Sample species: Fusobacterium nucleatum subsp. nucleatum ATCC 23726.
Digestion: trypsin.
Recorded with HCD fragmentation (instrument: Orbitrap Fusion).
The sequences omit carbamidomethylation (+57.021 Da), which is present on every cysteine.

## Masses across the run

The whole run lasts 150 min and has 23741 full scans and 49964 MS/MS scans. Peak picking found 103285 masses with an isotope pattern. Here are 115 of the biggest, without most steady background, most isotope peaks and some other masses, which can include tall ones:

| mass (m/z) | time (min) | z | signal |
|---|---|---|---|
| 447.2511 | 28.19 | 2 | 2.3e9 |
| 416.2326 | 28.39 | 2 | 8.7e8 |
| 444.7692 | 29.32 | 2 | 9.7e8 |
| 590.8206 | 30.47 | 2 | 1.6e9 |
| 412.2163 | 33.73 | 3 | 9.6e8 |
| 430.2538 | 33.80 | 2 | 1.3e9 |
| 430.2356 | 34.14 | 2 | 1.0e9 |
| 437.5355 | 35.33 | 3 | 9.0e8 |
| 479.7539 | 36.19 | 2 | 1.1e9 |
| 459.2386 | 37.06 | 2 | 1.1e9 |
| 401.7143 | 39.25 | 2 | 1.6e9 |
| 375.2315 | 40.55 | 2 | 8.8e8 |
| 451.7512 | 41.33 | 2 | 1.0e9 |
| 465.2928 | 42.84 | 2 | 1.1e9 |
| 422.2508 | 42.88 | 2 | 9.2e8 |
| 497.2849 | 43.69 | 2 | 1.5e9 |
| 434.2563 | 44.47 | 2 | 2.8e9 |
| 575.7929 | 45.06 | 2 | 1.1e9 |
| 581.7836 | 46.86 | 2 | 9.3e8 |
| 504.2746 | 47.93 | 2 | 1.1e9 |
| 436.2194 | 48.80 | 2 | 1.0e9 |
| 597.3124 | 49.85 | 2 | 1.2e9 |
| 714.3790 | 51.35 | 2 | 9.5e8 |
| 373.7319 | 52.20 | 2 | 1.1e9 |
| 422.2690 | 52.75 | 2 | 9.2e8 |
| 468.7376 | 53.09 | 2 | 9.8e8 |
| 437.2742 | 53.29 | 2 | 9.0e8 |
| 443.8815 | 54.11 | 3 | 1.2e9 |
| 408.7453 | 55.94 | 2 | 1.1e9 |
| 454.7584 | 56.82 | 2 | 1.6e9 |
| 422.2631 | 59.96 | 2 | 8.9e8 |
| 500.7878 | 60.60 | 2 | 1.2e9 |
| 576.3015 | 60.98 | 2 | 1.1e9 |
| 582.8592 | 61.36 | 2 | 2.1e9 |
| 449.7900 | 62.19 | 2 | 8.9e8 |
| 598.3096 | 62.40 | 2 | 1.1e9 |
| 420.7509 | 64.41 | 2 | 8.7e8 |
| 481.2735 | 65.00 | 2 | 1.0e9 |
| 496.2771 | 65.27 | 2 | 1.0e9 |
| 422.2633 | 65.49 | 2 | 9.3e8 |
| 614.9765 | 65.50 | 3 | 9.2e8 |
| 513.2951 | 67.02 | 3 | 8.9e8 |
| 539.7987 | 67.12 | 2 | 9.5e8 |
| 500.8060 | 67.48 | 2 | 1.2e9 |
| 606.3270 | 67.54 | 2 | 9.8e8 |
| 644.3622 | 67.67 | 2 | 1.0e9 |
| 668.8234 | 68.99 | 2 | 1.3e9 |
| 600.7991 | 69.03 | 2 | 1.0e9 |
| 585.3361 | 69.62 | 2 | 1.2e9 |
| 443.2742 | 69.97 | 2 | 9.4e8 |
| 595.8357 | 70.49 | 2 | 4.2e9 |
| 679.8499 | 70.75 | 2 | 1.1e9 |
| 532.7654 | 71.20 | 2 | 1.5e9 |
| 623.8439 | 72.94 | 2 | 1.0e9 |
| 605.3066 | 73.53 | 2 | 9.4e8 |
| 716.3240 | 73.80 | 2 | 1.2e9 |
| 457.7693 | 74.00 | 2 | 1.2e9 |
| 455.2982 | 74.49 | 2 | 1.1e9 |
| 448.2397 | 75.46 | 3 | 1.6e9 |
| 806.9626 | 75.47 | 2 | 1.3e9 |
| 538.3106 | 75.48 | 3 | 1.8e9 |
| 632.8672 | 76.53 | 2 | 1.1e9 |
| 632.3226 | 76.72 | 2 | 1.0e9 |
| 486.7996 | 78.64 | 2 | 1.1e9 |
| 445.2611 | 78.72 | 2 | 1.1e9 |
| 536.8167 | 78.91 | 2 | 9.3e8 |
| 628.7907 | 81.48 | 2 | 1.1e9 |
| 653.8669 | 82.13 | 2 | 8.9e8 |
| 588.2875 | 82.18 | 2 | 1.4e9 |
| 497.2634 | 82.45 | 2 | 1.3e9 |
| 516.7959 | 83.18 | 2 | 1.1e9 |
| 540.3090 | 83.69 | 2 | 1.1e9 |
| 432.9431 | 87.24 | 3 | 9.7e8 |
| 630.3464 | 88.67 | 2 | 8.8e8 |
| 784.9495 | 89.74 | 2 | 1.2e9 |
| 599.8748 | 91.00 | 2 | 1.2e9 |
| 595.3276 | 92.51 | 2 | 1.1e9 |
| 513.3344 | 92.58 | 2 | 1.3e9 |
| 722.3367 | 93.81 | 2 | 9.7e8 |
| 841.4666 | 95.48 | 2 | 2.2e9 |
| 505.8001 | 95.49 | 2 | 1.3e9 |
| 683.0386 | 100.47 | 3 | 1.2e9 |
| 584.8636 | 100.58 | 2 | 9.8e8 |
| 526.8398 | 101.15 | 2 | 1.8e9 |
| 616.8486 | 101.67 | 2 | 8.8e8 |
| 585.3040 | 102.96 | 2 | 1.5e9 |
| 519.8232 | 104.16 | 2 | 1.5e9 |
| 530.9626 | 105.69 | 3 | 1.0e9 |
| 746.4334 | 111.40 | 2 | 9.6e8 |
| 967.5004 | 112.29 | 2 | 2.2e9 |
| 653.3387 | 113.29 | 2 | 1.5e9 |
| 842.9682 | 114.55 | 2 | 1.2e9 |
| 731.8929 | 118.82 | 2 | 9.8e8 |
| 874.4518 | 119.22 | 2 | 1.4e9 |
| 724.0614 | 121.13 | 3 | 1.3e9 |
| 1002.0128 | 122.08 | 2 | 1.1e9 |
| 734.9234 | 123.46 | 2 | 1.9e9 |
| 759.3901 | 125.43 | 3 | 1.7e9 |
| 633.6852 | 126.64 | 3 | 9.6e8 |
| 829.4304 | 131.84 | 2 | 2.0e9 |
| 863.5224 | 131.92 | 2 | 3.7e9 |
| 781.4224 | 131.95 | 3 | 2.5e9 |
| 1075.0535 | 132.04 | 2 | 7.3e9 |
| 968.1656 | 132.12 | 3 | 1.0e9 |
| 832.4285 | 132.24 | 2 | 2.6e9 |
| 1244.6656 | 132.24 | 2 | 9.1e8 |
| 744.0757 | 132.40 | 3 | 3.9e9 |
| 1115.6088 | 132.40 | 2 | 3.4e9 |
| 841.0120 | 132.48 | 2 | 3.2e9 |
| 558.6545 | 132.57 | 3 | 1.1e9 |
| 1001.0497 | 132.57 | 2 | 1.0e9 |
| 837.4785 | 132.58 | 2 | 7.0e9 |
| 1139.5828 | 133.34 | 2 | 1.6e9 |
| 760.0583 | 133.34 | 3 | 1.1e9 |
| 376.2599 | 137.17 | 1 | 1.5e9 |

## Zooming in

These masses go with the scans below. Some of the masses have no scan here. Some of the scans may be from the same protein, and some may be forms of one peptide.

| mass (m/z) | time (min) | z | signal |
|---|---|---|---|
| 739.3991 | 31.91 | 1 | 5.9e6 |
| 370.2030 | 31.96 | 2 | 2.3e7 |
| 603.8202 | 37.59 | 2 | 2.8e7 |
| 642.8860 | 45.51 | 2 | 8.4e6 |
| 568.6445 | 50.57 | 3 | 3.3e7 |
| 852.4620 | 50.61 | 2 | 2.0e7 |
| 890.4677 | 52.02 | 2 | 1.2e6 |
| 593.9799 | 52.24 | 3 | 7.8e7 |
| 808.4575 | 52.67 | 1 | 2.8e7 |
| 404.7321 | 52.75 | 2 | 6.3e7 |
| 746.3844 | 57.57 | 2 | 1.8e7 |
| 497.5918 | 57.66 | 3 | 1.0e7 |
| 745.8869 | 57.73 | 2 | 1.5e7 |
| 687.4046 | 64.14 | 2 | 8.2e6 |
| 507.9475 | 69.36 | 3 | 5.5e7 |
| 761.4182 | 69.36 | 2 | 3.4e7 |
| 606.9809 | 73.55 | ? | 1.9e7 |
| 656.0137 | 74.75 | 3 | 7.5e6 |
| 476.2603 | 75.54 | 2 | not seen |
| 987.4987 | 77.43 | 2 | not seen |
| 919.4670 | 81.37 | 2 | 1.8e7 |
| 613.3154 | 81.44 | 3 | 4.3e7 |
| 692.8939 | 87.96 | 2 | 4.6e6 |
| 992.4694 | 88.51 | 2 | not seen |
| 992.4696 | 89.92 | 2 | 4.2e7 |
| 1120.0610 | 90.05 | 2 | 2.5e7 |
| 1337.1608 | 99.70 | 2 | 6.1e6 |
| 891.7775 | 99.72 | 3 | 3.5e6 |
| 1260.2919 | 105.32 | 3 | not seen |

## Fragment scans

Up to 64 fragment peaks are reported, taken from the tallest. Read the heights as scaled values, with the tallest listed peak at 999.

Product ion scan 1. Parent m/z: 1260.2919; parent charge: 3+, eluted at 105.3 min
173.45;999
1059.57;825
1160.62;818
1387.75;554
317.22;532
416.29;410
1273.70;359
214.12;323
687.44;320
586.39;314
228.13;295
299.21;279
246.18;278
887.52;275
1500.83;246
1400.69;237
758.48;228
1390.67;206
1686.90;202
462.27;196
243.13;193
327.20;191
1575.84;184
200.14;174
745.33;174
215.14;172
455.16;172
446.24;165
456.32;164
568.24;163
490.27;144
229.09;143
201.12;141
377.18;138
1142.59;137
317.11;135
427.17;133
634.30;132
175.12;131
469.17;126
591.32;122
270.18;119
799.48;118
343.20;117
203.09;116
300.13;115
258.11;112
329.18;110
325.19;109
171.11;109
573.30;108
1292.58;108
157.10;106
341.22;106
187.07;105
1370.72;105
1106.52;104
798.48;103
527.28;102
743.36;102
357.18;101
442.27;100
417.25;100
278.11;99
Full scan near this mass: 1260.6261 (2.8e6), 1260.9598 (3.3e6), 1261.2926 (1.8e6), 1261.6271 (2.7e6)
Peak labels:
mz,ion
246.18,y2 +VK
317.22,y3 +A
416.29,y4 +V
586.39,y6 +GL
687.44,y7 +T
758.48,y8 +A
887.52,y9 +E
1059.57,y11 +GD
1160.62,y12 +T
1273.70,y13 +L
1387.75,y14 +N
1500.83,y15 +I
1686.90,y17 +GE
157.10,b2 +GV
214.12,b3 +G
327.20,b4 +I
490.27,b5 +Y
591.32,b6 +T
299.21,y3-H2O
1370.72,y14-NH3
573.30,b6-H2O
462.27,a5
171.11,int(GI)
187.07,int(GE)
200.14,int(LN-CO)
201.12,int(SL)
215.14,int(TL)
228.13,int(LN)
229.09,int(NN)
243.13,int(LE)
258.11,int(AGE)
270.18,int(VGI)
300.13,int(NNA)
317.11,int(DNS)
329.18,int(TLN)
341.22,int(INL)
343.20,int(ATGL)
357.18,int(LEN)
442.27,int(INLT)
Putative IDs: {"GVGIYTTNDNSLENTTLNNAGEINLTGDEATGLVAVK": "firm, 99%"}
Source protein: Outer membrane autotransporter barrel domain protein (HMPREF0397_1639, D5REK4)

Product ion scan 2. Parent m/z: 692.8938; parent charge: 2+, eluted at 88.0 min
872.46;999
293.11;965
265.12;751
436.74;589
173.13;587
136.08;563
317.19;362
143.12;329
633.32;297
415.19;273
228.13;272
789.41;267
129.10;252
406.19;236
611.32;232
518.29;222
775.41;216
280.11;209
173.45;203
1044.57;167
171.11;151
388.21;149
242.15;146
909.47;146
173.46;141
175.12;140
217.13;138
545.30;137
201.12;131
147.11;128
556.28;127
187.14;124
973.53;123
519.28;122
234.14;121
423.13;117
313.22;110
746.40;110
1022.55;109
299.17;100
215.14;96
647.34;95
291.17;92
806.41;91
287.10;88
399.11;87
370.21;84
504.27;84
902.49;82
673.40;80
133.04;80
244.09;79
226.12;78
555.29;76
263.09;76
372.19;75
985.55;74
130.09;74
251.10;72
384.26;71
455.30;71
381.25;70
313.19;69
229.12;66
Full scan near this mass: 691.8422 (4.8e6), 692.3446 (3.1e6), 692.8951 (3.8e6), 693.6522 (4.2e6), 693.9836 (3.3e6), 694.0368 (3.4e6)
Peak labels:
mz,ion
147.11,y1 +K
234.14,y2 +S
518.29,y5 +GNI
633.32,y6 +N[Deamidated]
789.41,y8 +GV
902.49,y9 +L
973.53,y10 +A
1044.57,y11 +A
171.11,b2 +GI
228.13,b3 +G
129.10,y1-H2O
130.09,y1-NH3
143.12,a2
Putative IDs: {"GIGIAALGVN[Deamidated]GNISK": "good, 90%", "GIGIAALGVNGN[Deamidated]ISK": "speculative, 5%"}
Source protein: Outer membrane autotransporter barrel domain protein (HMPREF0397_1639, D5REK4)

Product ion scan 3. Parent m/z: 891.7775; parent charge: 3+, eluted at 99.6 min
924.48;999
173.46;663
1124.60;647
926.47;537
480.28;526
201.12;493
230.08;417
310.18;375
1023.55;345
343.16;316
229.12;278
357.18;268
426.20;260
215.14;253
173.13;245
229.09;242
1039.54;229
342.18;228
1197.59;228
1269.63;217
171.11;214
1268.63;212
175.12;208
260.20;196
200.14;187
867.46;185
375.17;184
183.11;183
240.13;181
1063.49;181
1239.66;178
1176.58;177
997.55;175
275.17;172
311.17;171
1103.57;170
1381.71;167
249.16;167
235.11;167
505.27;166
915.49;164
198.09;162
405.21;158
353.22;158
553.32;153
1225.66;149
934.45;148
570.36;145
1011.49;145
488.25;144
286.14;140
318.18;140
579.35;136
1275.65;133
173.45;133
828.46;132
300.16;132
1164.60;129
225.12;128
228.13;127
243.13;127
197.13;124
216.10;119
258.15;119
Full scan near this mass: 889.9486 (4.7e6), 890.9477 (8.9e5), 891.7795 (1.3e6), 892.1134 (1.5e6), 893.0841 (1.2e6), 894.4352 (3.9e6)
Peak labels:
mz,ion
310.18,y2 +YK
480.28,y4 +GI
579.35,y5 +V
867.46,y8 +SNS
924.48,y9 +G
1023.55,y10 +V
1124.60,y11 +T
171.11,b2 +GI
318.18,b3 +F
405.21,b4 +S
934.45,b10
1063.49,b11 +E
240.13,int(TVG-H2O)
258.15,int(TVG)
342.18,int(AGNV)
343.16,int(NVE)
Putative IDs: {"GIFSMGAGNVETTGNITVGSNSVGIYK": "good, 90%"}
Source protein: Outer membrane autotransporter barrel domain protein (HMPREF0397_1639, D5REK4)

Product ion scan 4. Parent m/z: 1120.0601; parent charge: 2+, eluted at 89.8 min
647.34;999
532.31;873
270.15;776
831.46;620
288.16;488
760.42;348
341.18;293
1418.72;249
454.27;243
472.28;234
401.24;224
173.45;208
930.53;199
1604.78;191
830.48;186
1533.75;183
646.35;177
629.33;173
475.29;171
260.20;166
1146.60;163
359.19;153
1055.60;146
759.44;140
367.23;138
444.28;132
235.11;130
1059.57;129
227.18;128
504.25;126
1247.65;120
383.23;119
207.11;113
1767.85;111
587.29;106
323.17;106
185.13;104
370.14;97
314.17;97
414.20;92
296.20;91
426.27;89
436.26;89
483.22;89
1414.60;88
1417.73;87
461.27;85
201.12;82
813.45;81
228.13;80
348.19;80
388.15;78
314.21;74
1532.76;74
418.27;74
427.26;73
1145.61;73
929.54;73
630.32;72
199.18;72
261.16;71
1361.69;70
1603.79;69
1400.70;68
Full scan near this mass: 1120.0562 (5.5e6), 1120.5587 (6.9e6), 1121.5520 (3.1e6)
Peak labels:
mz,ion
260.20,y2 +LK
418.27,y4 +GT
475.29,y5 +G
532.31,y6 +G
647.34,y7 +N[Deamidated]
760.42,y8 +L
831.46,y9 +A
930.53,y10 +V
1059.57,y11 +E
1146.60,y12 +S
1247.65,y13 +T
1361.69,y14 +N
1418.72,y15 +G
1533.75,y16 +D
1604.78,y17 +A
1767.85,y18 +Y
288.16,b3 +SSI
401.24,b4 +L
472.28,b5 +A
629.33,y7-H2O
813.45,y9-H2O
1400.70,y15-H2O
270.15,b3-H2O
383.23,b4-H2O
454.27,b5-H2O
444.28,a5
185.13,int(LA)
199.18,int(IL-CO)
201.12,int(SI)
207.11,int(AY-CO)
227.18,int(IL)
235.11,int(AY)
296.20,int(SIL-H2O)
314.21,int(SIL)
348.19,int(LAY)
388.15,int(DGNT)
461.27,int(ILAY)
Putative IDs: {"SSILAYADGNTSEVALN[Deamidated]GGGTLK": "good, 95%"}
Source protein: Outer membrane autotransporter barrel domain protein (HMPREF0397_1639, D5REK4)

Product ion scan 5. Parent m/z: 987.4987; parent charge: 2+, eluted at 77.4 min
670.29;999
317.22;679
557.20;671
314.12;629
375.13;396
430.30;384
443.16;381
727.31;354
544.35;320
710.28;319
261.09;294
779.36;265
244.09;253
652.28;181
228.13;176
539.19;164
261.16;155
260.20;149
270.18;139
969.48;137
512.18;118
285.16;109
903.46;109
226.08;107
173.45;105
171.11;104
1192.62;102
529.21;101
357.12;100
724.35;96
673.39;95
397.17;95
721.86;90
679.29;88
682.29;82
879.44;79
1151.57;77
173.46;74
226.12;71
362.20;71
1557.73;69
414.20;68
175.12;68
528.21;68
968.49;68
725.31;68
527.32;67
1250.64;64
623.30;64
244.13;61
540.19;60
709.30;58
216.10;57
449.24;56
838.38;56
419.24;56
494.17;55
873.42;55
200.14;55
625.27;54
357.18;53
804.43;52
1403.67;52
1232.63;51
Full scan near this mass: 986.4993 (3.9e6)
Peak labels:
mz,ion
261.16,y2 +NK
362.20,y3 +T
449.24,y4 +S
623.30,y6 +SS
724.35,y7 +T
721.86,y14²⁺
1557.73,y15 +D
171.11,b2 +GL
270.18,b3 +V
903.46,b9
1151.57,b11 +FT
1250.64,b12 +V
244.13,y2-NH3
1232.63,b12-H2O
Putative IDs: {"GLVFDGGK[Methyl]DFTVTSSSTNK": "speculative, 35%"}
Source protein: Outer membrane autotransporter barrel domain protein (HMPREF0397_1639, D5REK4), if the peptide is right

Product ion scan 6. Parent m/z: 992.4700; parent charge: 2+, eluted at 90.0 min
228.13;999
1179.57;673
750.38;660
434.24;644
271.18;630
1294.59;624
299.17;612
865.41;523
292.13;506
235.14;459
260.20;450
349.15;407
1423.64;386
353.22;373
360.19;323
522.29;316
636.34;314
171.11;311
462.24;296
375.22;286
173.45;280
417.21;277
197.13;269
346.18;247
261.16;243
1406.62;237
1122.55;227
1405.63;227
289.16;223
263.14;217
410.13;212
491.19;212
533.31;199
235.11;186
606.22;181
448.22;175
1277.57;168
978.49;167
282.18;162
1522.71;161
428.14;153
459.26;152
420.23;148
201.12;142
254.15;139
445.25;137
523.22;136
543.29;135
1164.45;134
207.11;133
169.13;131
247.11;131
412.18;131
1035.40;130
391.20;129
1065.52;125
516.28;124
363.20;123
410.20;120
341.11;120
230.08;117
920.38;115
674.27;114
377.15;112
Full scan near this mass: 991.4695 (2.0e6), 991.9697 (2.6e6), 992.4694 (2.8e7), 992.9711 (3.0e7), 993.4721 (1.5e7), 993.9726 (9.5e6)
Peak labels:
mz,ion
260.20,y2 +IK
375.22,y3 +D
522.29,y4 +F
636.34,y5 +N
750.38,y6 +N
865.41,y7 +D
978.49,y8 +I
1065.52,y9 +S
1122.55,y10 +G
1179.57,y11 +G
1294.59,y12 +N[Deamidated]
1423.64,y13 +E
1522.71,y14 +V
171.11,b2 +GL
228.13,b3 +G
299.17,b4 +A
462.24,b5 +Y
1277.57,y12-NH3
1405.63,y13-H2O
543.29,b6-H2O
271.18,a4
434.24,a5
201.12,int(SI)
207.11,int(AY-CO)
230.08,int(DN)
235.11,int(AY)
235.14,int(YV-CO)
263.14,int(YV)
292.13,int(GAY)
377.15,int(NFD)
391.20,int(GAYV)
491.19,int(DNNF)
1406.62,y13-H2O M+1
Putative IDs: {"GLGAYVEN[Deamidated]GGSIDNNFDIK": "firm, 99%"}
Source protein: Outer membrane autotransporter barrel domain protein (HMPREF0397_1639, D5REK4)

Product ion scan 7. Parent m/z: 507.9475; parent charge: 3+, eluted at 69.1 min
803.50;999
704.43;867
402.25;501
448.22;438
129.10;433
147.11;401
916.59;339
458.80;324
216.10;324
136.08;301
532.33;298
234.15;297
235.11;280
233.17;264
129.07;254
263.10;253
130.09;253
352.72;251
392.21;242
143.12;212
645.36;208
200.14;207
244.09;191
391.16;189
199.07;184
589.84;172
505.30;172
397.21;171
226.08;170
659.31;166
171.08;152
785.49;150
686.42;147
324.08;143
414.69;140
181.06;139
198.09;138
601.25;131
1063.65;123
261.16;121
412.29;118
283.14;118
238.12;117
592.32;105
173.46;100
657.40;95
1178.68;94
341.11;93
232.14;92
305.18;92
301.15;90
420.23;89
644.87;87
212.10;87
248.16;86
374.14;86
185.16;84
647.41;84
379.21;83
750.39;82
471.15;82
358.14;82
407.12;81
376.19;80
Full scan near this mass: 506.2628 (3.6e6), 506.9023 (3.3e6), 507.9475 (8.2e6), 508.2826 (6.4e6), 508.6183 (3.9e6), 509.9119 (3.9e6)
Peak labels:
mz,ion
147.11,y1 +K
248.16,y2 +T
305.18,y3 +G
392.21,y4 +S
505.30,y5 +I
647.41,y6 +K[Methyl]
704.43,y7 +G
352.72,y7²⁺
803.50,y8 +V
402.25,y8²⁺
916.59,y9 +I
458.80,y9²⁺
1063.65,y10 +F
532.33,y10²⁺
1178.68,y11 +D
589.84,y11²⁺
216.10,b2 +TN
129.10,y1-H2O
130.09,y1-NH3
686.42,y7-H2O
785.49,y8-H2O
644.87,y12-H2O²⁺
645.36,y12-NH3²⁺
198.09,b2-H2O
199.07,b2-NH3
200.14,int(GK[Methyl])
233.17,int(FI-CO)
235.11,int(DF-CO)
244.09,int(QD)
261.16,int(FI)
263.10,int(DF)
358.14,int(NQD)
376.19,int(DFI)
391.16,int(QDF)
412.29,int(IVGK[Methyl])
Putative IDs: {"TNQDFIVGK[Methyl]ISGTK": "good, 90%"}
Source protein: Outer membrane autotransporter barrel domain protein (HMPREF0397_1639, D5REK4)

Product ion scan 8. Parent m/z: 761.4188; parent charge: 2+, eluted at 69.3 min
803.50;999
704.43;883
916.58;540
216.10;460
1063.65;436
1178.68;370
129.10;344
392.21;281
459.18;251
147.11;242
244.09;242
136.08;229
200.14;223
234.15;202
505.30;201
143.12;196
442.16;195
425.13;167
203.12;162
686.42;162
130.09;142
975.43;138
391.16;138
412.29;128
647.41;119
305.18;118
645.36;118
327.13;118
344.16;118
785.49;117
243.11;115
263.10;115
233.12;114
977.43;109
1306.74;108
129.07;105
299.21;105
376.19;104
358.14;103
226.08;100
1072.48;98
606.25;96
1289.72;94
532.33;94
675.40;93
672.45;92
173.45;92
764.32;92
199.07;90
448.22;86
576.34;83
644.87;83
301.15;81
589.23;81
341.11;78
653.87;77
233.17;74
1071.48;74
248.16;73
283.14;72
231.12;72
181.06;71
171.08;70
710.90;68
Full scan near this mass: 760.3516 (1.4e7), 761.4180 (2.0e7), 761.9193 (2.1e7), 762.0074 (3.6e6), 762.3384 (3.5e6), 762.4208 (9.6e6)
Same neutral mass as scan 7, in a different charge state and at about the same time. Recurring here: that scan's y5, y6, y7, y8, y9, y10, y10²⁺ and y11.
Peak labels:
mz,ion
147.11,y1 +K
248.16,y2 +T
305.18,y3 +G
392.21,y4 +S
505.30,y5 +I
647.41,y6 +K[Methyl]
704.43,y7 +G
803.50,y8 +V
916.58,y9 +I
1063.65,y10 +F
532.33,y10²⁺
1178.68,y11 +D
1306.74,y12 +Q
653.87,y12²⁺
710.90,y13²⁺ +N
216.10,b2 +TN
344.16,b3 +Q
459.18,b4 +D
606.25,b5 +F
129.10,y1-H2O
130.09,y1-NH3
686.42,y7-H2O
785.49,y8-H2O
1289.72,y12-NH3
644.87,y12-H2O²⁺
645.36,y12-NH3²⁺
199.07,b2-NH3
327.13,b3-NH3
442.16,b4-NH3
589.23,b5-NH3
200.14,int(GK[Methyl])
243.11,int(NQ)
244.09,int(QD)
263.10,int(DF)
299.21,int(VGK[Methyl])
358.14,int(NQD)
376.19,int(DFI)
391.16,int(QDF)
412.29,int(IVGK[Methyl])
Putative IDs: {"TNQDFIVGK[Methyl]ISGTK": "good, 90%"}
Source protein: Outer membrane autotransporter barrel domain protein (HMPREF0397_1639, D5REK4)

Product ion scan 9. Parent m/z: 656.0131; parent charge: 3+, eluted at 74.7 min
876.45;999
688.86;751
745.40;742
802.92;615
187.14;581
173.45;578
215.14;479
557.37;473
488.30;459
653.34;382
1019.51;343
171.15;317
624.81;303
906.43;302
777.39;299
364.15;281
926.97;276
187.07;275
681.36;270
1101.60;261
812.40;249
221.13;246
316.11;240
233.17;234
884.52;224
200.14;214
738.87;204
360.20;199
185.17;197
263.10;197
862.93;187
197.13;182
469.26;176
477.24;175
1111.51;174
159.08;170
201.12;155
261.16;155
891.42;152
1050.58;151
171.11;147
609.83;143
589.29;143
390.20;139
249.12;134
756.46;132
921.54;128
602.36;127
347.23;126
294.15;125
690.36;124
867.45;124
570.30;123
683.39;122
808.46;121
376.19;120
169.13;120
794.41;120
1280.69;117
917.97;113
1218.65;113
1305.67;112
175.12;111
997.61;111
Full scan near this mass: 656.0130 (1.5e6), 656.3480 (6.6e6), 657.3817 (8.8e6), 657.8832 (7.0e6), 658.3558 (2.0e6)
Peak labels: nothing assigned
Putative IDs: no reliable match

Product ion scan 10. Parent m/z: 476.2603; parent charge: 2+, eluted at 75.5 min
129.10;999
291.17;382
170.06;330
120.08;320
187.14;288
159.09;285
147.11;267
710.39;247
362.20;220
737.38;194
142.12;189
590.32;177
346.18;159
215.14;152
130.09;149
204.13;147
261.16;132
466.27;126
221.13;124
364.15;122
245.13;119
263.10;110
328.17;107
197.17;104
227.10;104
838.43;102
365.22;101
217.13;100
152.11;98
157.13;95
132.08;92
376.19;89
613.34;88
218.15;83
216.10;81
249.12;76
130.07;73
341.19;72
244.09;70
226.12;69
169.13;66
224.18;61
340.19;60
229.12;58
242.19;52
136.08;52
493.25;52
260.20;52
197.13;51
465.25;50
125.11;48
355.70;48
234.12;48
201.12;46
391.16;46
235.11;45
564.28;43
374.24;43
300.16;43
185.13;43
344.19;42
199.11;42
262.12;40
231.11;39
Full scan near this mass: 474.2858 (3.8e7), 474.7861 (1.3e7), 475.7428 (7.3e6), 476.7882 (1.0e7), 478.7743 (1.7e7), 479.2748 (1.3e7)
Peak labels:
mz,ion
147.11,y1 +K
204.13,y2 +G
291.17,y3 +S
737.38,y7
838.43,y8 +T
215.14,b2 +LT
362.20,b3 +F
590.32,b5 +DL
129.10,y1-H2O
130.09,y1-NH3
197.13,b2-H2O
344.19,b3-H2O
187.14,a2
300.16,int(DLA)
364.15,int(TFD)
376.19,int(FDL)
120.08,immonium F
Putative IDs: {"LTFDLASGK": "firm, 99%"}
Source protein: Outer membrane autotransporter barrel domain protein (HMPREF0397_1639, D5REK4)
Probably mixed in: KLPFTFAK, charge 2, m/z 476.29; its peaks: y2 218.15, b2 242.19, y3 365.22, y4 466.27, y5 613.34, y6 710.39

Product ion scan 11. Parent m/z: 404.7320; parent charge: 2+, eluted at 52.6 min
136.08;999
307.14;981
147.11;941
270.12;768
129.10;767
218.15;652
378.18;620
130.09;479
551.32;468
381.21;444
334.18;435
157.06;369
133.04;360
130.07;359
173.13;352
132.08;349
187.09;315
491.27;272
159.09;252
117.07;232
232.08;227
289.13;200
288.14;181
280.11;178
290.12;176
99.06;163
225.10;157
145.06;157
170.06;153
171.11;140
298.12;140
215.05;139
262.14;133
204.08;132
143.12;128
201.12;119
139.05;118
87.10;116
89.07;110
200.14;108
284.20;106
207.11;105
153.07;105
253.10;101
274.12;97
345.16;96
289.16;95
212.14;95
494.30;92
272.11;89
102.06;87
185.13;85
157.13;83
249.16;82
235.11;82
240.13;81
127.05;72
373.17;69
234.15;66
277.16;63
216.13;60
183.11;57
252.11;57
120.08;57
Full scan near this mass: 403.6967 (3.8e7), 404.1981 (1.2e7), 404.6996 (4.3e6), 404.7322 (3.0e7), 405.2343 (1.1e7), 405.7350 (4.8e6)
Peak labels:
mz,ion
147.11,y1 +K
218.15,y2 +A
381.21,y3 +Y
494.30,y4 +L
551.32,y5 +G
145.06,b2 +GS
129.10,y1-H2O
130.09,y1-NH3
200.14,y2-H2O
201.12,y2-NH3
127.05,b2-H2O
240.13,b3-H2O
117.07,a2
284.20,int(LGL)
334.18,int(GLY)
136.08,immonium Y
Putative IDs: {"GSLGLYAK": "firm, 99%"}
Source protein: Outer membrane autotransporter barrel domain protein (HMPREF0397_1639, D5REK4)

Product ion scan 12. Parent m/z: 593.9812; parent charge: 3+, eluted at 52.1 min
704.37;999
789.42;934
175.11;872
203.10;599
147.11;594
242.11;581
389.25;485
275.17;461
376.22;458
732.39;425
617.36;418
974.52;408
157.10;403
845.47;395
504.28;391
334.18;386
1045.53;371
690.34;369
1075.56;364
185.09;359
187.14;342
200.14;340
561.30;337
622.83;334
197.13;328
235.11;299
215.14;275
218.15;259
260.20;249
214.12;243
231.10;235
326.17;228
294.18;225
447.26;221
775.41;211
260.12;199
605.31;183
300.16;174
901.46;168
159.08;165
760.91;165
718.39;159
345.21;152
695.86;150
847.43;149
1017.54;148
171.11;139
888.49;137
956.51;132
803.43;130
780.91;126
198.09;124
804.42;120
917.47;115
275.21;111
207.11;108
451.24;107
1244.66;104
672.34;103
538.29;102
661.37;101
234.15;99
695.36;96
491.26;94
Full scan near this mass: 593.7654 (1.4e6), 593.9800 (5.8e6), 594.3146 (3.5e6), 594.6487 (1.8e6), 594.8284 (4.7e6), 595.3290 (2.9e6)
Peak labels:
mz,ion
147.11,y1 +K
218.15,y2 +A
275.17,y3 +G
376.22,y4 +T
447.26,y5 +A
561.30,y6 +N
690.34,y7 +E
803.43,y8 +I
917.47,y9 +N
1045.53,y11 +GA
1244.66,y13 +GK[Methyl]
622.83,y13²⁺
704.37,y14²⁺ +Y
760.91,y15²⁺ +I
789.42,y16²⁺ +G
203.10,b2 +TT
260.12,b3 +G
200.14,y2-H2O
672.34,y7-H2O
695.36,y14-H2O²⁺
695.86,y14-NH3²⁺
780.91,y16-NH3²⁺
185.09,b2-H2O
242.11,b3-H2O
175.11,a2
159.08,int(TG)
171.11,int(GI)
334.18,int(GIY)
Putative IDs: {"TTGIYGK[Methyl]GANIENATGAK": "good, 90%"}
Source protein: Outer membrane autotransporter barrel domain protein (HMPREF0397_1639, D5REK4)

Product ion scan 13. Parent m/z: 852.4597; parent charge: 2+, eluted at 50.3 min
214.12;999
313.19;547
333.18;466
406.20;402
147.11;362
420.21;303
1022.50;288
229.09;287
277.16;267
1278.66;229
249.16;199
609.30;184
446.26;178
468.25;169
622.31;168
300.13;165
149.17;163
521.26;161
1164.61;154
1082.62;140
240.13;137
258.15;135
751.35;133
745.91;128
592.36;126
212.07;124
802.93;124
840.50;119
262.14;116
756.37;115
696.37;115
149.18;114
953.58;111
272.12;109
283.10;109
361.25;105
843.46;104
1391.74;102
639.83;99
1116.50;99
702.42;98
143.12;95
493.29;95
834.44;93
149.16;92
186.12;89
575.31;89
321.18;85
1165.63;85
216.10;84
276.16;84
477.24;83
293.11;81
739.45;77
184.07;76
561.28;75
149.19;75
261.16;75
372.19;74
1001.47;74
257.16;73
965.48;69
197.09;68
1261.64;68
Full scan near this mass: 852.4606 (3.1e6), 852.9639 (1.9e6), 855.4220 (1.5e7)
Peak labels:
mz,ion
147.11,y1 +K
276.16,y2 +E
333.18,y3 +G
420.21,y4 +S
521.26,y5 +T
622.31,y6 +T
751.35,y7 +E
965.48,y9 +TI
1022.50,y10 +G
1164.61,y11 +K[Methyl]
1278.66,y12 +N
639.83,y12²⁺
1391.74,y13 +I
696.37,y13²⁺
745.91,y14²⁺ +V
802.93,y15²⁺ +N
214.12,b2 +VN
313.19,b3 +V
739.45,b7
840.50,b8 +T
953.58,b9 +I
1082.62,b10 +E
258.15,y2-H2O
1261.64,y12-NH3
197.09,b2-NH3
186.12,a2
843.46,precursor-H2O²⁺
257.16,int(NK[Methyl])
Putative IDs: {"VNVINK[Methyl]GTIETTSGEK": "good, 90%"}
Source protein: Outer membrane autotransporter barrel domain protein (HMPREF0397_1639, D5REK4)

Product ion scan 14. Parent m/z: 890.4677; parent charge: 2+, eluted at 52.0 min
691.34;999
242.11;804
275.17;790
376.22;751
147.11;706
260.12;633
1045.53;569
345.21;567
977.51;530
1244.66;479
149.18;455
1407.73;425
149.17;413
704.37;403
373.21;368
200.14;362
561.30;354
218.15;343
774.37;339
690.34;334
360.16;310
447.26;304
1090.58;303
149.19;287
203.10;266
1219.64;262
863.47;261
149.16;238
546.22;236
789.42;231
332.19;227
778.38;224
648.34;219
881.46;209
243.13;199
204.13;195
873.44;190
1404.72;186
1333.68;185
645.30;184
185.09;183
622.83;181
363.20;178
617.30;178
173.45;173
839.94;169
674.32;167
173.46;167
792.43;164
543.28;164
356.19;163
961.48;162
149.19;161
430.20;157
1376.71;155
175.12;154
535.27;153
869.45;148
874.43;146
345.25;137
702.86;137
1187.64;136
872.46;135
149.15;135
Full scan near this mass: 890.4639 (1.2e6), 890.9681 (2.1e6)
Same neutral mass as scan 12, at another charge and at about the same time. Shared peaks include that scan's y5, y6, y7, y11, y13, y13²⁺, y14²⁺ and y16²⁺.
Peak labels:
mz,ion
147.11,y1 +K
218.15,y2 +A
275.17,y3 +G
376.22,y4 +T
447.26,y5 +A
561.30,y6 +N
690.34,y7 +E
1045.53,y11
1187.64,y12 +K[Methyl]
1244.66,y13 +G
622.83,y13²⁺
1407.73,y14 +Y
704.37,y14²⁺
789.42,y16²⁺ +GI
839.94,y17²⁺ +T
203.10,b2 +TT
260.12,b3 +G
373.21,b4 +I
792.43,b8
863.47,b9 +A
977.51,b10 +N
1090.58,b11 +I
1219.64,b12 +E
1333.68,b13 +N
1404.72,b14 +A
702.86,b14²⁺
200.14,y2-H2O
185.09,b2-H2O
242.11,b3-H2O
345.21,a4
1376.71,a14
881.46,precursor-H2O²⁺
243.13,int(IE)
356.19,int(GANI)
363.20,int(YGK[Methyl])
Putative IDs: {"TTGIYGK[Methyl]GANIENATGAK": "good, 90%"}
Source protein: Outer membrane autotransporter barrel domain protein (HMPREF0397_1639, D5REK4)

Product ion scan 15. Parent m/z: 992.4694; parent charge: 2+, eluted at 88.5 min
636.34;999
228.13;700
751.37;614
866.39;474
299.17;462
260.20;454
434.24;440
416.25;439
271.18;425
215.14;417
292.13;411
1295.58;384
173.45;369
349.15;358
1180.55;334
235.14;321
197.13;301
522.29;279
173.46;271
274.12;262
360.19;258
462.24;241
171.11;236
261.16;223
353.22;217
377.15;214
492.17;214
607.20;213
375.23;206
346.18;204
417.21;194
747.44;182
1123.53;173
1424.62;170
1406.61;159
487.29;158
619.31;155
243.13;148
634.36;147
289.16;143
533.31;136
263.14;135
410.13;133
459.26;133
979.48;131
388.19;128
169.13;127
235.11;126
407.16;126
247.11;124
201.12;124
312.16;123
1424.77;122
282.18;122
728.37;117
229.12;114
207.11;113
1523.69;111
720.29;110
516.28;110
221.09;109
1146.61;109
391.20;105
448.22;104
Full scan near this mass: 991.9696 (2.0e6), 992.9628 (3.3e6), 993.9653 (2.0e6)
The same precursor as scan 6, but 2 min earlier. A modification may sit on another residue here, which would move the fragments between the two sites. The peaks in common include that scan's b2, b3, b4, b5, y2, y3, y4 and y5.
Peak labels:
mz,ion
260.20,y2 +IK
375.23,y3 +D
522.29,y4 +F
636.34,y5 +N
751.37,y6 +N[Deamidated]
866.39,y7 +D
979.48,y8 +I
1123.53,y10 +GS
1180.55,y11 +G
171.11,b2 +GL
228.13,b3 +G
299.17,b4 +A
462.24,b5 +Y
619.31,y5-NH3
1406.61,y13-NH3
271.18,a4
434.24,a5
292.13,int(GAY)
377.15,int(N[Deamidated]NF)
391.20,int(GAYV)
492.17,int(DN[Deamidated]NF)
Putative IDs: {"GLGAYVENGGSIDN[Deamidated]NFDIK": "firm, 98%"}
Source protein: Outer membrane autotransporter barrel domain protein (HMPREF0397_1639, D5REK4)

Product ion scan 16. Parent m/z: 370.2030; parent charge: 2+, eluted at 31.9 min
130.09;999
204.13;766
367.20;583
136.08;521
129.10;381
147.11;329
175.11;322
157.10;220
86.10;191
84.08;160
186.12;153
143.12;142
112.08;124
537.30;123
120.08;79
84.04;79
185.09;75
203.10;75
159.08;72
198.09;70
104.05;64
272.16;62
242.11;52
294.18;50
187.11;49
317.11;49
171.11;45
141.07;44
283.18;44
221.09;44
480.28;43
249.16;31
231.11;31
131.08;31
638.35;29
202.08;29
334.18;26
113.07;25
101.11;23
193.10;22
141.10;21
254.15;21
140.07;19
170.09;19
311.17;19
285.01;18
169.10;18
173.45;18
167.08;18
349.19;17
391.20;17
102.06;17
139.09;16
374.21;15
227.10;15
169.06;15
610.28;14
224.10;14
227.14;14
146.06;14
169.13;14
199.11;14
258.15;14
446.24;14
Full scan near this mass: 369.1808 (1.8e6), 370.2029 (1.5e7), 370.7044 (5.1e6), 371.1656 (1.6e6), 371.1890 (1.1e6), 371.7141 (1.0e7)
Relative to scan 14, this peptide measures about 1040.53 Da lighter. The peaks in common include that scan's b2 and y1. Moved by the same mass: that scan's y13 to 204.13 (y2 here), y14 to 367.20 (y3 here).
Peak labels:
mz,ion
147.11,y1 +K
204.13,y2 +G
367.20,y3 +Y
480.28,y4 +I
537.30,y5 +G
638.35,y6 +T
203.10,b2 +TT
129.10,y1-H2O
130.09,y1-NH3
186.12,y2-H2O
187.11,y2-NH3
349.19,y3-H2O
185.09,b2-H2O
242.11,b3-H2O
175.11,a2
131.08,int(TG-CO)
141.07,int(TG-H2O)
143.12,int(GI-CO)
159.08,int(TG)
171.11,int(GI)
193.10,int(YG-CO)
221.09,int(YG)
254.15,int(TGI-H2O)
272.16,int(TGI)
334.18,int(GIY)
391.20,int(GIYG)
84.08,immonium K-NH3
86.10,immonium L/I
101.11,immonium K
136.08,immonium Y
Putative IDs: {"TTGIYGK": "firm, 99%"}
Source protein: Outer membrane autotransporter barrel domain protein (HMPREF0397_1639, D5REK4)

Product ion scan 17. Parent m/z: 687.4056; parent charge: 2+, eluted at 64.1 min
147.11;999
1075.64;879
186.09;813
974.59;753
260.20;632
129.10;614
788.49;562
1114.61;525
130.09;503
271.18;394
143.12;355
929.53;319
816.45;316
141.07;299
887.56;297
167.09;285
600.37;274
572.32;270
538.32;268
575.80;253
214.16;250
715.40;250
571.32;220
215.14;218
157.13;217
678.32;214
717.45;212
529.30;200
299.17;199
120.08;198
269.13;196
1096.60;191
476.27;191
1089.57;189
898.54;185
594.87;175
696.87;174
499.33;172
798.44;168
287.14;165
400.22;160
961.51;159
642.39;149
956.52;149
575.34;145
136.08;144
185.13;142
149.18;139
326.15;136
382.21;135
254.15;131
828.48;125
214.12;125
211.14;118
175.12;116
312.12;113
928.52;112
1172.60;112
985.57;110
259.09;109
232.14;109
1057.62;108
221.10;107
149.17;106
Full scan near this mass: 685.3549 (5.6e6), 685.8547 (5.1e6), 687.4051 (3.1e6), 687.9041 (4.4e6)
Peak labels:
mz,ion
147.11,y1 +K
260.20,y2 +I
476.27,y4 +SE
575.34,y5 +V
717.45,y6 +K[Methyl]
788.49,y7 +A
887.56,y8 +V
974.59,y9 +S
1075.64,y10 +T
538.32,y10²⁺
594.87,y11²⁺ +L
186.09,b3 +GGA
299.17,b4 +L
400.22,b5 +T
898.54,b10
985.57,b11 +S
1114.61,b12 +E
129.10,y1-H2O
130.09,y1-NH3
1057.62,y10-H2O
382.21,b5-H2O
1096.60,b12-H2O
271.18,a4
157.13,int(AL-CO)
185.13,int(AL)
214.16,int(AK[Methyl])
215.14,int(LT)
Putative IDs: {"GGALTSVAK[Methyl]VSEIK": "good, 90%"}
Source protein: Outer membrane autotransporter barrel domain protein (HMPREF0397_1639, D5REK4)

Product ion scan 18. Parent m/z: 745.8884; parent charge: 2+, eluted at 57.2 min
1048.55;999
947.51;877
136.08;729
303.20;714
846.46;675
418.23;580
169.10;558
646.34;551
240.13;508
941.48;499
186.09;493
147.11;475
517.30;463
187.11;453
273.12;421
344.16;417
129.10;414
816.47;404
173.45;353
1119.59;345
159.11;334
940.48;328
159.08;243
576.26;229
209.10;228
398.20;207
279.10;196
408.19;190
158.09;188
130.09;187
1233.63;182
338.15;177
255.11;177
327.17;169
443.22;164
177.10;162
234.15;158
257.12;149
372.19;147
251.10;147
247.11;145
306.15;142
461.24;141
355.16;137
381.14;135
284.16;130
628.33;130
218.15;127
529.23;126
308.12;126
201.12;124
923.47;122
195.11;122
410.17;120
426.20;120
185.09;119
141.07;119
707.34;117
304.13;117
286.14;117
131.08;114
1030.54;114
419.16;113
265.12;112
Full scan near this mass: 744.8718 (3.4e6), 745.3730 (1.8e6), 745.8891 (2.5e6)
Peak labels:
mz,ion
147.11,y1 +K
303.20,y3 +GV
418.23,y4 +D
517.30,y5 +V
646.34,y6 +E
846.46,y8 +TV
947.51,y9 +T
1048.55,y10 +T
1119.59,y11 +A
1233.63,y12 +N
187.11,b2 +VS
372.19,b4 +AN
443.22,b5 +A
129.10,y1-H2O
130.09,y1-NH3
628.33,y6-H2O
1030.54,y10-H2O
169.10,b2-H2O
240.13,b3-H2O
355.16,b4-NH3
426.20,b5-NH3
159.11,a2
131.08,int(SA-CO)
141.07,int(SA-H2O)
158.09,int(AN-CO)
159.08,int(SA)
186.09,int(AN)
201.12,int(TV)
255.11,int(SAN-H2O)
257.12,int(ANA)
273.12,int(SAN)
344.16,int(SANA)
Putative IDs: {"VSANATTTVEVDGVK": "firm, 99%"}
Source protein: Outer membrane autotransporter barrel domain protein (HMPREF0397_1639, D5REK4)

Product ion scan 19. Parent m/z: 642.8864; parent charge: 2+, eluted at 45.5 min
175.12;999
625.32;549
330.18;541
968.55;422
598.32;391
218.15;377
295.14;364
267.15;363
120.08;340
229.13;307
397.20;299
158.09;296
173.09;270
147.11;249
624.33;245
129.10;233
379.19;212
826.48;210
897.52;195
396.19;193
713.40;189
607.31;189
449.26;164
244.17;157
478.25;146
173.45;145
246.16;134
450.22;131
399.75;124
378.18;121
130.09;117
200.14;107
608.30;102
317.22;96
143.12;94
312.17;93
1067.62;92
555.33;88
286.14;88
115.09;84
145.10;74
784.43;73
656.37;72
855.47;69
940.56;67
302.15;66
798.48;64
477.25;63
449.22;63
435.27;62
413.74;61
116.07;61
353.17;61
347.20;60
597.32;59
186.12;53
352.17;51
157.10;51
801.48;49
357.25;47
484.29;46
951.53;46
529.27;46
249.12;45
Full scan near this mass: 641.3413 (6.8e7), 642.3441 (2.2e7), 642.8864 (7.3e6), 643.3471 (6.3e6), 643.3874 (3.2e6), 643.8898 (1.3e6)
Peak labels:
mz,ion
147.11,y1 +K
218.15,y2 +A
317.22,y3 +V
801.48,y9
484.29,b5
555.33,b6 +A
656.37,b7 +T
713.40,b8 +G
826.48,b9 +I
413.74,b9²⁺
897.52,b10 +A
449.26,b10²⁺
968.55,b11 +A
1067.62,b12 +V
129.10,y1-H2O
130.09,y1-NH3
951.53,b11-NH3
143.12,a2
200.14,a3
798.48,a9
940.56,a11
Putative IDs: {"LGGNK[Methyl]ATGIAAVAK": "good, 85%"}
Source protein: Outer membrane autotransporter barrel domain protein (HMPREF0397_1639, D5REK4)

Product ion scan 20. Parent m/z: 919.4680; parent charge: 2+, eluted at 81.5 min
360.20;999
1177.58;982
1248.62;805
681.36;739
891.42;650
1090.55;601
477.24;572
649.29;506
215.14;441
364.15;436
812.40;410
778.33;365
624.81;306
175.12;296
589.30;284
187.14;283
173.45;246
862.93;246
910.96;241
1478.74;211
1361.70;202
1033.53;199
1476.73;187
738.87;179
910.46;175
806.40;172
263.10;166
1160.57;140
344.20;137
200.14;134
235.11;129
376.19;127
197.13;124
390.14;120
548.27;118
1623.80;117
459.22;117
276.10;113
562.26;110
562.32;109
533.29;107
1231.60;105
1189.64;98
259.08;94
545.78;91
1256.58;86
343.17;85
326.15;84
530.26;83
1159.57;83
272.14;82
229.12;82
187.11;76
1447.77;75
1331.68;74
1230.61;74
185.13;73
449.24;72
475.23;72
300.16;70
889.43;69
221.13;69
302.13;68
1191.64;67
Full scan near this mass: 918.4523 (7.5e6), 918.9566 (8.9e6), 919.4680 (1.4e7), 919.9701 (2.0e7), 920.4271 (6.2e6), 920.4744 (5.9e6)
Relative to scan 10, the neutral mass is about 886.42 Da heavier. The peaks in common include that scan's b2. Moved by the same mass: that scan's y1 to 1033.53 (y9 here), y2 to 1090.55 (y10 here), y3 to 1177.58 (y11 here), y7 to 1623.80 (y15 here).
Peak labels:
mz,ion
175.12,y1 +R
360.20,y3 +AN
475.23,y4 +D
562.26,y5 +S
649.29,y6 +S
778.33,y7 +E
891.42,y8 +L
1033.53,y9 +K[Methyl]
1090.55,y10 +G
545.78,y10²⁺
1177.58,y11 +S
589.30,y11²⁺
1248.62,y12 +A
624.81,y12²⁺
1361.70,y13 +L
681.36,y13²⁺
1476.73,y14 +D
738.87,y14²⁺
1623.80,y15 +F
812.40,y15²⁺
862.93,y16²⁺ +T
215.14,b2 +LT
477.24,b4 +FD
1189.64,b11
1478.74,b14 +SSD
272.14,y2-NH3
343.17,y3-NH3
1159.57,y11-H2O
1160.57,y11-NH3
1230.61,y12-H2O
1231.60,y12-NH3
197.13,b2-H2O
344.20,b3-H2O
459.22,b4-H2O
187.14,a2
449.24,a4
910.46,precursor-H2O²⁺
910.96,precursor-NH3²⁺
185.13,int(LA)
200.14,int(GK[Methyl])
229.12,int(DL)
235.11,int(FD-CO)
263.10,int(FD)
300.16,int(DLA)
364.15,int(TFD)
376.19,int(FDL)
Putative IDs: {"LTFDLASGK[Methyl]LESSDANR": "good, 90%"}
Source protein: Outer membrane autotransporter barrel domain protein (HMPREF0397_1639, D5REK4)

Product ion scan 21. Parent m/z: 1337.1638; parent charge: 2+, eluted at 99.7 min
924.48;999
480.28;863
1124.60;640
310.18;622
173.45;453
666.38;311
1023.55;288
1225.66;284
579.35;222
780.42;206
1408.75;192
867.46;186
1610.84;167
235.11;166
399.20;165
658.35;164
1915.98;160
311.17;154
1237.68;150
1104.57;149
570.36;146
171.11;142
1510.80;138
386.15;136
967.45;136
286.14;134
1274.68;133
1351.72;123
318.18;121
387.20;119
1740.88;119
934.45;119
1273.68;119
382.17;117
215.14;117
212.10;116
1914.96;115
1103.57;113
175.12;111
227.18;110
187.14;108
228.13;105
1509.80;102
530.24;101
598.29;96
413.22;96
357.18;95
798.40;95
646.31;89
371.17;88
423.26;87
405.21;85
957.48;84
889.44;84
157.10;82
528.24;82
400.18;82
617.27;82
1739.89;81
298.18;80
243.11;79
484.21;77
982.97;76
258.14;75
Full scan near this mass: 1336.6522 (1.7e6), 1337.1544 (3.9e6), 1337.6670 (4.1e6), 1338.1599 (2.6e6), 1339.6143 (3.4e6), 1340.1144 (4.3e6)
The same neutral mass as scan 3, in a different charge state and at about the same time. Recurring here: scan 3's b10, y2, y4, y5, y8, y9, y10 and y11.
Peak labels:
mz,ion
310.18,y2 +YK
423.26,y3 +I
480.28,y4 +G
579.35,y5 +V
666.38,y6 +S
780.42,y7 +N
867.46,y8 +S
924.48,y9 +G
1023.55,y10 +V
1124.60,y11 +T
1237.68,y12 +I
1351.72,y13 +N
1408.75,y14 +G
1509.80,y15 +T
1610.84,y16 +T
1739.89,y17 +E
171.11,b2 +GI
318.18,b3 +F
405.21,b4 +S
934.45,b10
387.20,b4-H2O
646.31,b7-H2O
157.10,int(VG)
187.14,int(IT-CO)
215.14,int(IT)
228.13,int(NI)
235.11,int(FS)
243.11,int(AGN)
258.14,int(TVG)
400.18,int(GNVE)
1510.80,y15 M+1
1740.88,y17 M+1
Putative IDs: {"GIFSMGAGNVETTGNITVGSNSVGIYK": "firm, 99%"}
Source protein: Outer membrane autotransporter barrel domain protein (HMPREF0397_1639, D5REK4)

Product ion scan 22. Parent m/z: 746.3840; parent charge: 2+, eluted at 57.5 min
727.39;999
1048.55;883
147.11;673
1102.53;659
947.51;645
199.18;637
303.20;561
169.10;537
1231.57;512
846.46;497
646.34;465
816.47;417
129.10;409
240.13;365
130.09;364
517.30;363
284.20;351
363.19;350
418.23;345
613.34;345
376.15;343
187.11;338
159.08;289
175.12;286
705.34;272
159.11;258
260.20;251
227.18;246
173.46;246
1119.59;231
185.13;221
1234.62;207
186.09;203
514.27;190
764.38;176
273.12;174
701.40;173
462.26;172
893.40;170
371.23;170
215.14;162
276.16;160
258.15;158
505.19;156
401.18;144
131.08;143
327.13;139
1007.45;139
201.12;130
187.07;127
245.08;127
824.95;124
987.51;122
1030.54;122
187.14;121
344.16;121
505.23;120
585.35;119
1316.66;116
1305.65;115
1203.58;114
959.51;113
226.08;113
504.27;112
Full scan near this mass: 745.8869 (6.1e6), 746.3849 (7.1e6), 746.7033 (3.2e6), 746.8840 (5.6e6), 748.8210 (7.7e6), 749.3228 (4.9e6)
Against scan 18, the neutral mass is about 0.99 Da heavier. Shared peaks include scan 18's y3, y4, y5, y6, y8, y9, y10 and y11. Moved by the same mass: scan 18's y12 to 1234.62.
Peak labels:
mz,ion
147.11,y1 +K
303.20,y3 +GV
418.23,y4 +D
517.30,y5 +V
646.34,y6 +E
846.46,y8 +TV
947.51,y9 +T
1048.55,y10 +T
1119.59,y11 +A
1234.62,y12 +N[Deamidated]
1305.65,y13 +A
187.11,b2 +VS
258.15,b3 +A
129.10,y1-H2O
130.09,y1-NH3
1030.54,y10-H2O
169.10,b2-H2O
240.13,b3-H2O
159.11,a2
131.08,int(SA-CO)
159.08,int(SA)
187.07,int(AN[Deamidated])
201.12,int(TV)
Putative IDs: {"VSAN[Deamidated]ATTTVEVDGVK": "firm, 99%"}
Source protein: Outer membrane autotransporter barrel domain protein (HMPREF0397_1639, D5REK4)

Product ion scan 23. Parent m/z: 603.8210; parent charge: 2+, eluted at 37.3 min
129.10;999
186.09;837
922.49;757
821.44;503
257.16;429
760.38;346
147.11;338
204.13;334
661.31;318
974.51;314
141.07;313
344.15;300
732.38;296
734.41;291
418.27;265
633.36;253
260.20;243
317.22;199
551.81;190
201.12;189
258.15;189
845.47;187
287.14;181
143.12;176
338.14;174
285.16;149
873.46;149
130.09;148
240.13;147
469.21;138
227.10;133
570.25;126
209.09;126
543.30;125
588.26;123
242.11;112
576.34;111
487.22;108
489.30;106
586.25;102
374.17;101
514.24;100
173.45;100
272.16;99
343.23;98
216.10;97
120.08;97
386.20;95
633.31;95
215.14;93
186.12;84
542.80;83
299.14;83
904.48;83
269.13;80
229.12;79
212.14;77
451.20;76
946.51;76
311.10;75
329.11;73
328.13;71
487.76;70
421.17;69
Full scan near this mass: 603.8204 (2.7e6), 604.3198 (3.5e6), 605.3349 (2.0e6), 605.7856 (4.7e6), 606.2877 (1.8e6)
Peak labels:
mz,ion
147.11,y1 +K
204.13,y2 +G
317.22,y3 +I
418.27,y4 +T
489.30,y5 +A
576.34,y6 +S
633.36,y7 +G
734.41,y8 +T
821.44,y9 +S
922.49,y10 +T
186.09,b3 +GGA
285.16,b4 +V
386.20,b5 +T
129.10,y1-H2O
130.09,y1-NH3
186.12,y2-H2O
904.48,y10-H2O
257.16,a4
216.10,int(GSA)
272.16,int(AVT)
Putative IDs: {"GGAVTSTGSATIGK": "firm, 99%"}
Source protein: Outer membrane autotransporter barrel domain protein (HMPREF0397_1639, D5REK4)

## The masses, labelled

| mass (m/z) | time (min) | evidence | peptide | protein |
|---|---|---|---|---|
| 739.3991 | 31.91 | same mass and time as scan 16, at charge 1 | TTGIYGK | Outer membrane autotransporter barrel domain protein (D5REK4) |
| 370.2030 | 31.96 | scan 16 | TTGIYGK | Outer membrane autotransporter barrel domain protein (D5REK4) |
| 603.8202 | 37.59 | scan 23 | GGAVTSTGSATIGK | Outer membrane autotransporter barrel domain protein (D5REK4) |
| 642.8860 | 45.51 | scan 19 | LGGNK[Methyl]ATGIAAVAK | Outer membrane autotransporter barrel domain protein (D5REK4) |
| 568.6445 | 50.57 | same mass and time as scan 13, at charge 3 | VNVINK[Methyl]GTIETTSGEK | Outer membrane autotransporter barrel domain protein (D5REK4) |
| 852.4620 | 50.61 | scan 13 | VNVINK[Methyl]GTIETTSGEK | Outer membrane autotransporter barrel domain protein (D5REK4) |
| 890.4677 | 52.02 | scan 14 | TTGIYGK[Methyl]GANIENATGAK | Outer membrane autotransporter barrel domain protein (D5REK4) |
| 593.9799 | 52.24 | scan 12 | TTGIYGK[Methyl]GANIENATGAK | Outer membrane autotransporter barrel domain protein (D5REK4) |
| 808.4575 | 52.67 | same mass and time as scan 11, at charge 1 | GSLGLYAK | Outer membrane autotransporter barrel domain protein (D5REK4) |
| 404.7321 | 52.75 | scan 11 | GSLGLYAK | Outer membrane autotransporter barrel domain protein (D5REK4) |
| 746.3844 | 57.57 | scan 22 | VSAN[Deamidated]ATTTVEVDGVK | Outer membrane autotransporter barrel domain protein (D5REK4) |
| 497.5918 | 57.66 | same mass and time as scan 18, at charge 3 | VSANATTTVEVDGVK | Outer membrane autotransporter barrel domain protein (D5REK4) |
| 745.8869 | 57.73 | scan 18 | VSANATTTVEVDGVK | Outer membrane autotransporter barrel domain protein (D5REK4) |
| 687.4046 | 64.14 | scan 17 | GGALTSVAK[Methyl]VSEIK | Outer membrane autotransporter barrel domain protein (D5REK4) |
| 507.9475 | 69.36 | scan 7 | TNQDFIVGK[Methyl]ISGTK | Outer membrane autotransporter barrel domain protein (D5REK4) |
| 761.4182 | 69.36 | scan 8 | TNQDFIVGK[Methyl]ISGTK | Outer membrane autotransporter barrel domain protein (D5REK4) |
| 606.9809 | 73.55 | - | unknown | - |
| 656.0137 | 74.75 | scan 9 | unknown | - |
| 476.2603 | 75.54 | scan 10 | LTFDLASGK | Outer membrane autotransporter barrel domain protein (D5REK4) |
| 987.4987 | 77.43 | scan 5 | GLVFDGGK[Methyl]DFTVTSSSTNK (only a guess) | Outer membrane autotransporter barrel domain protein (D5REK4), if the peptide is right |
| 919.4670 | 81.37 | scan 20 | LTFDLASGK[Methyl]LESSDANR | Outer membrane autotransporter barrel domain protein (D5REK4) |
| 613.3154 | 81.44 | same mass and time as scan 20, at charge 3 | LTFDLASGK[Methyl]LESSDANR | Outer membrane autotransporter barrel domain protein (D5REK4) |
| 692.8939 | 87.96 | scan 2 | GIGIAALGVN[Deamidated]GNISK (site uncertain) | Outer membrane autotransporter barrel domain protein (D5REK4) |
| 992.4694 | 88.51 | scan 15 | GLGAYVENGGSIDN[Deamidated]NFDIK | Outer membrane autotransporter barrel domain protein (D5REK4) |
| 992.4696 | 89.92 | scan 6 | GLGAYVEN[Deamidated]GGSIDNNFDIK | Outer membrane autotransporter barrel domain protein (D5REK4) |
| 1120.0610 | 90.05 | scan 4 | SSILAYADGNTSEVALN[Deamidated]GGGTLK | Outer membrane autotransporter barrel domain protein (D5REK4) |
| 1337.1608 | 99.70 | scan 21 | GIFSMGAGNVETTGNITVGSNSVGIYK | Outer membrane autotransporter barrel domain protein (D5REK4) |
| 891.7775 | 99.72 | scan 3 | GIFSMGAGNVETTGNITVGSNSVGIYK | Outer membrane autotransporter barrel domain protein (D5REK4) |
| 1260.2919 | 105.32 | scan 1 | GVGIYTTNDNSLENTTLNNAGEINLTGDEATGLVAVK | Outer membrane autotransporter barrel domain protein (D5REK4) |

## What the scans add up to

- Scans 1, 2, 3, 4, 6, 7, 8, 10, 11, 12, 13, 14, 15, 16, 17, 18, 19, 20, 21, 22 and 23: 16 peptides of Outer membrane autotransporter barrel domain protein (HMPREF0397_1639, D5REK4). These scans cover residues 2071-2084, 2092-2125, 2132-2168, 2171-2184, 2244-2258, 2266-2273, 2277-2316, 2331-2364, 2377-2390, 2480-2493 and 2570-2596 of its 3461 residues. Scan 5 may belong here too.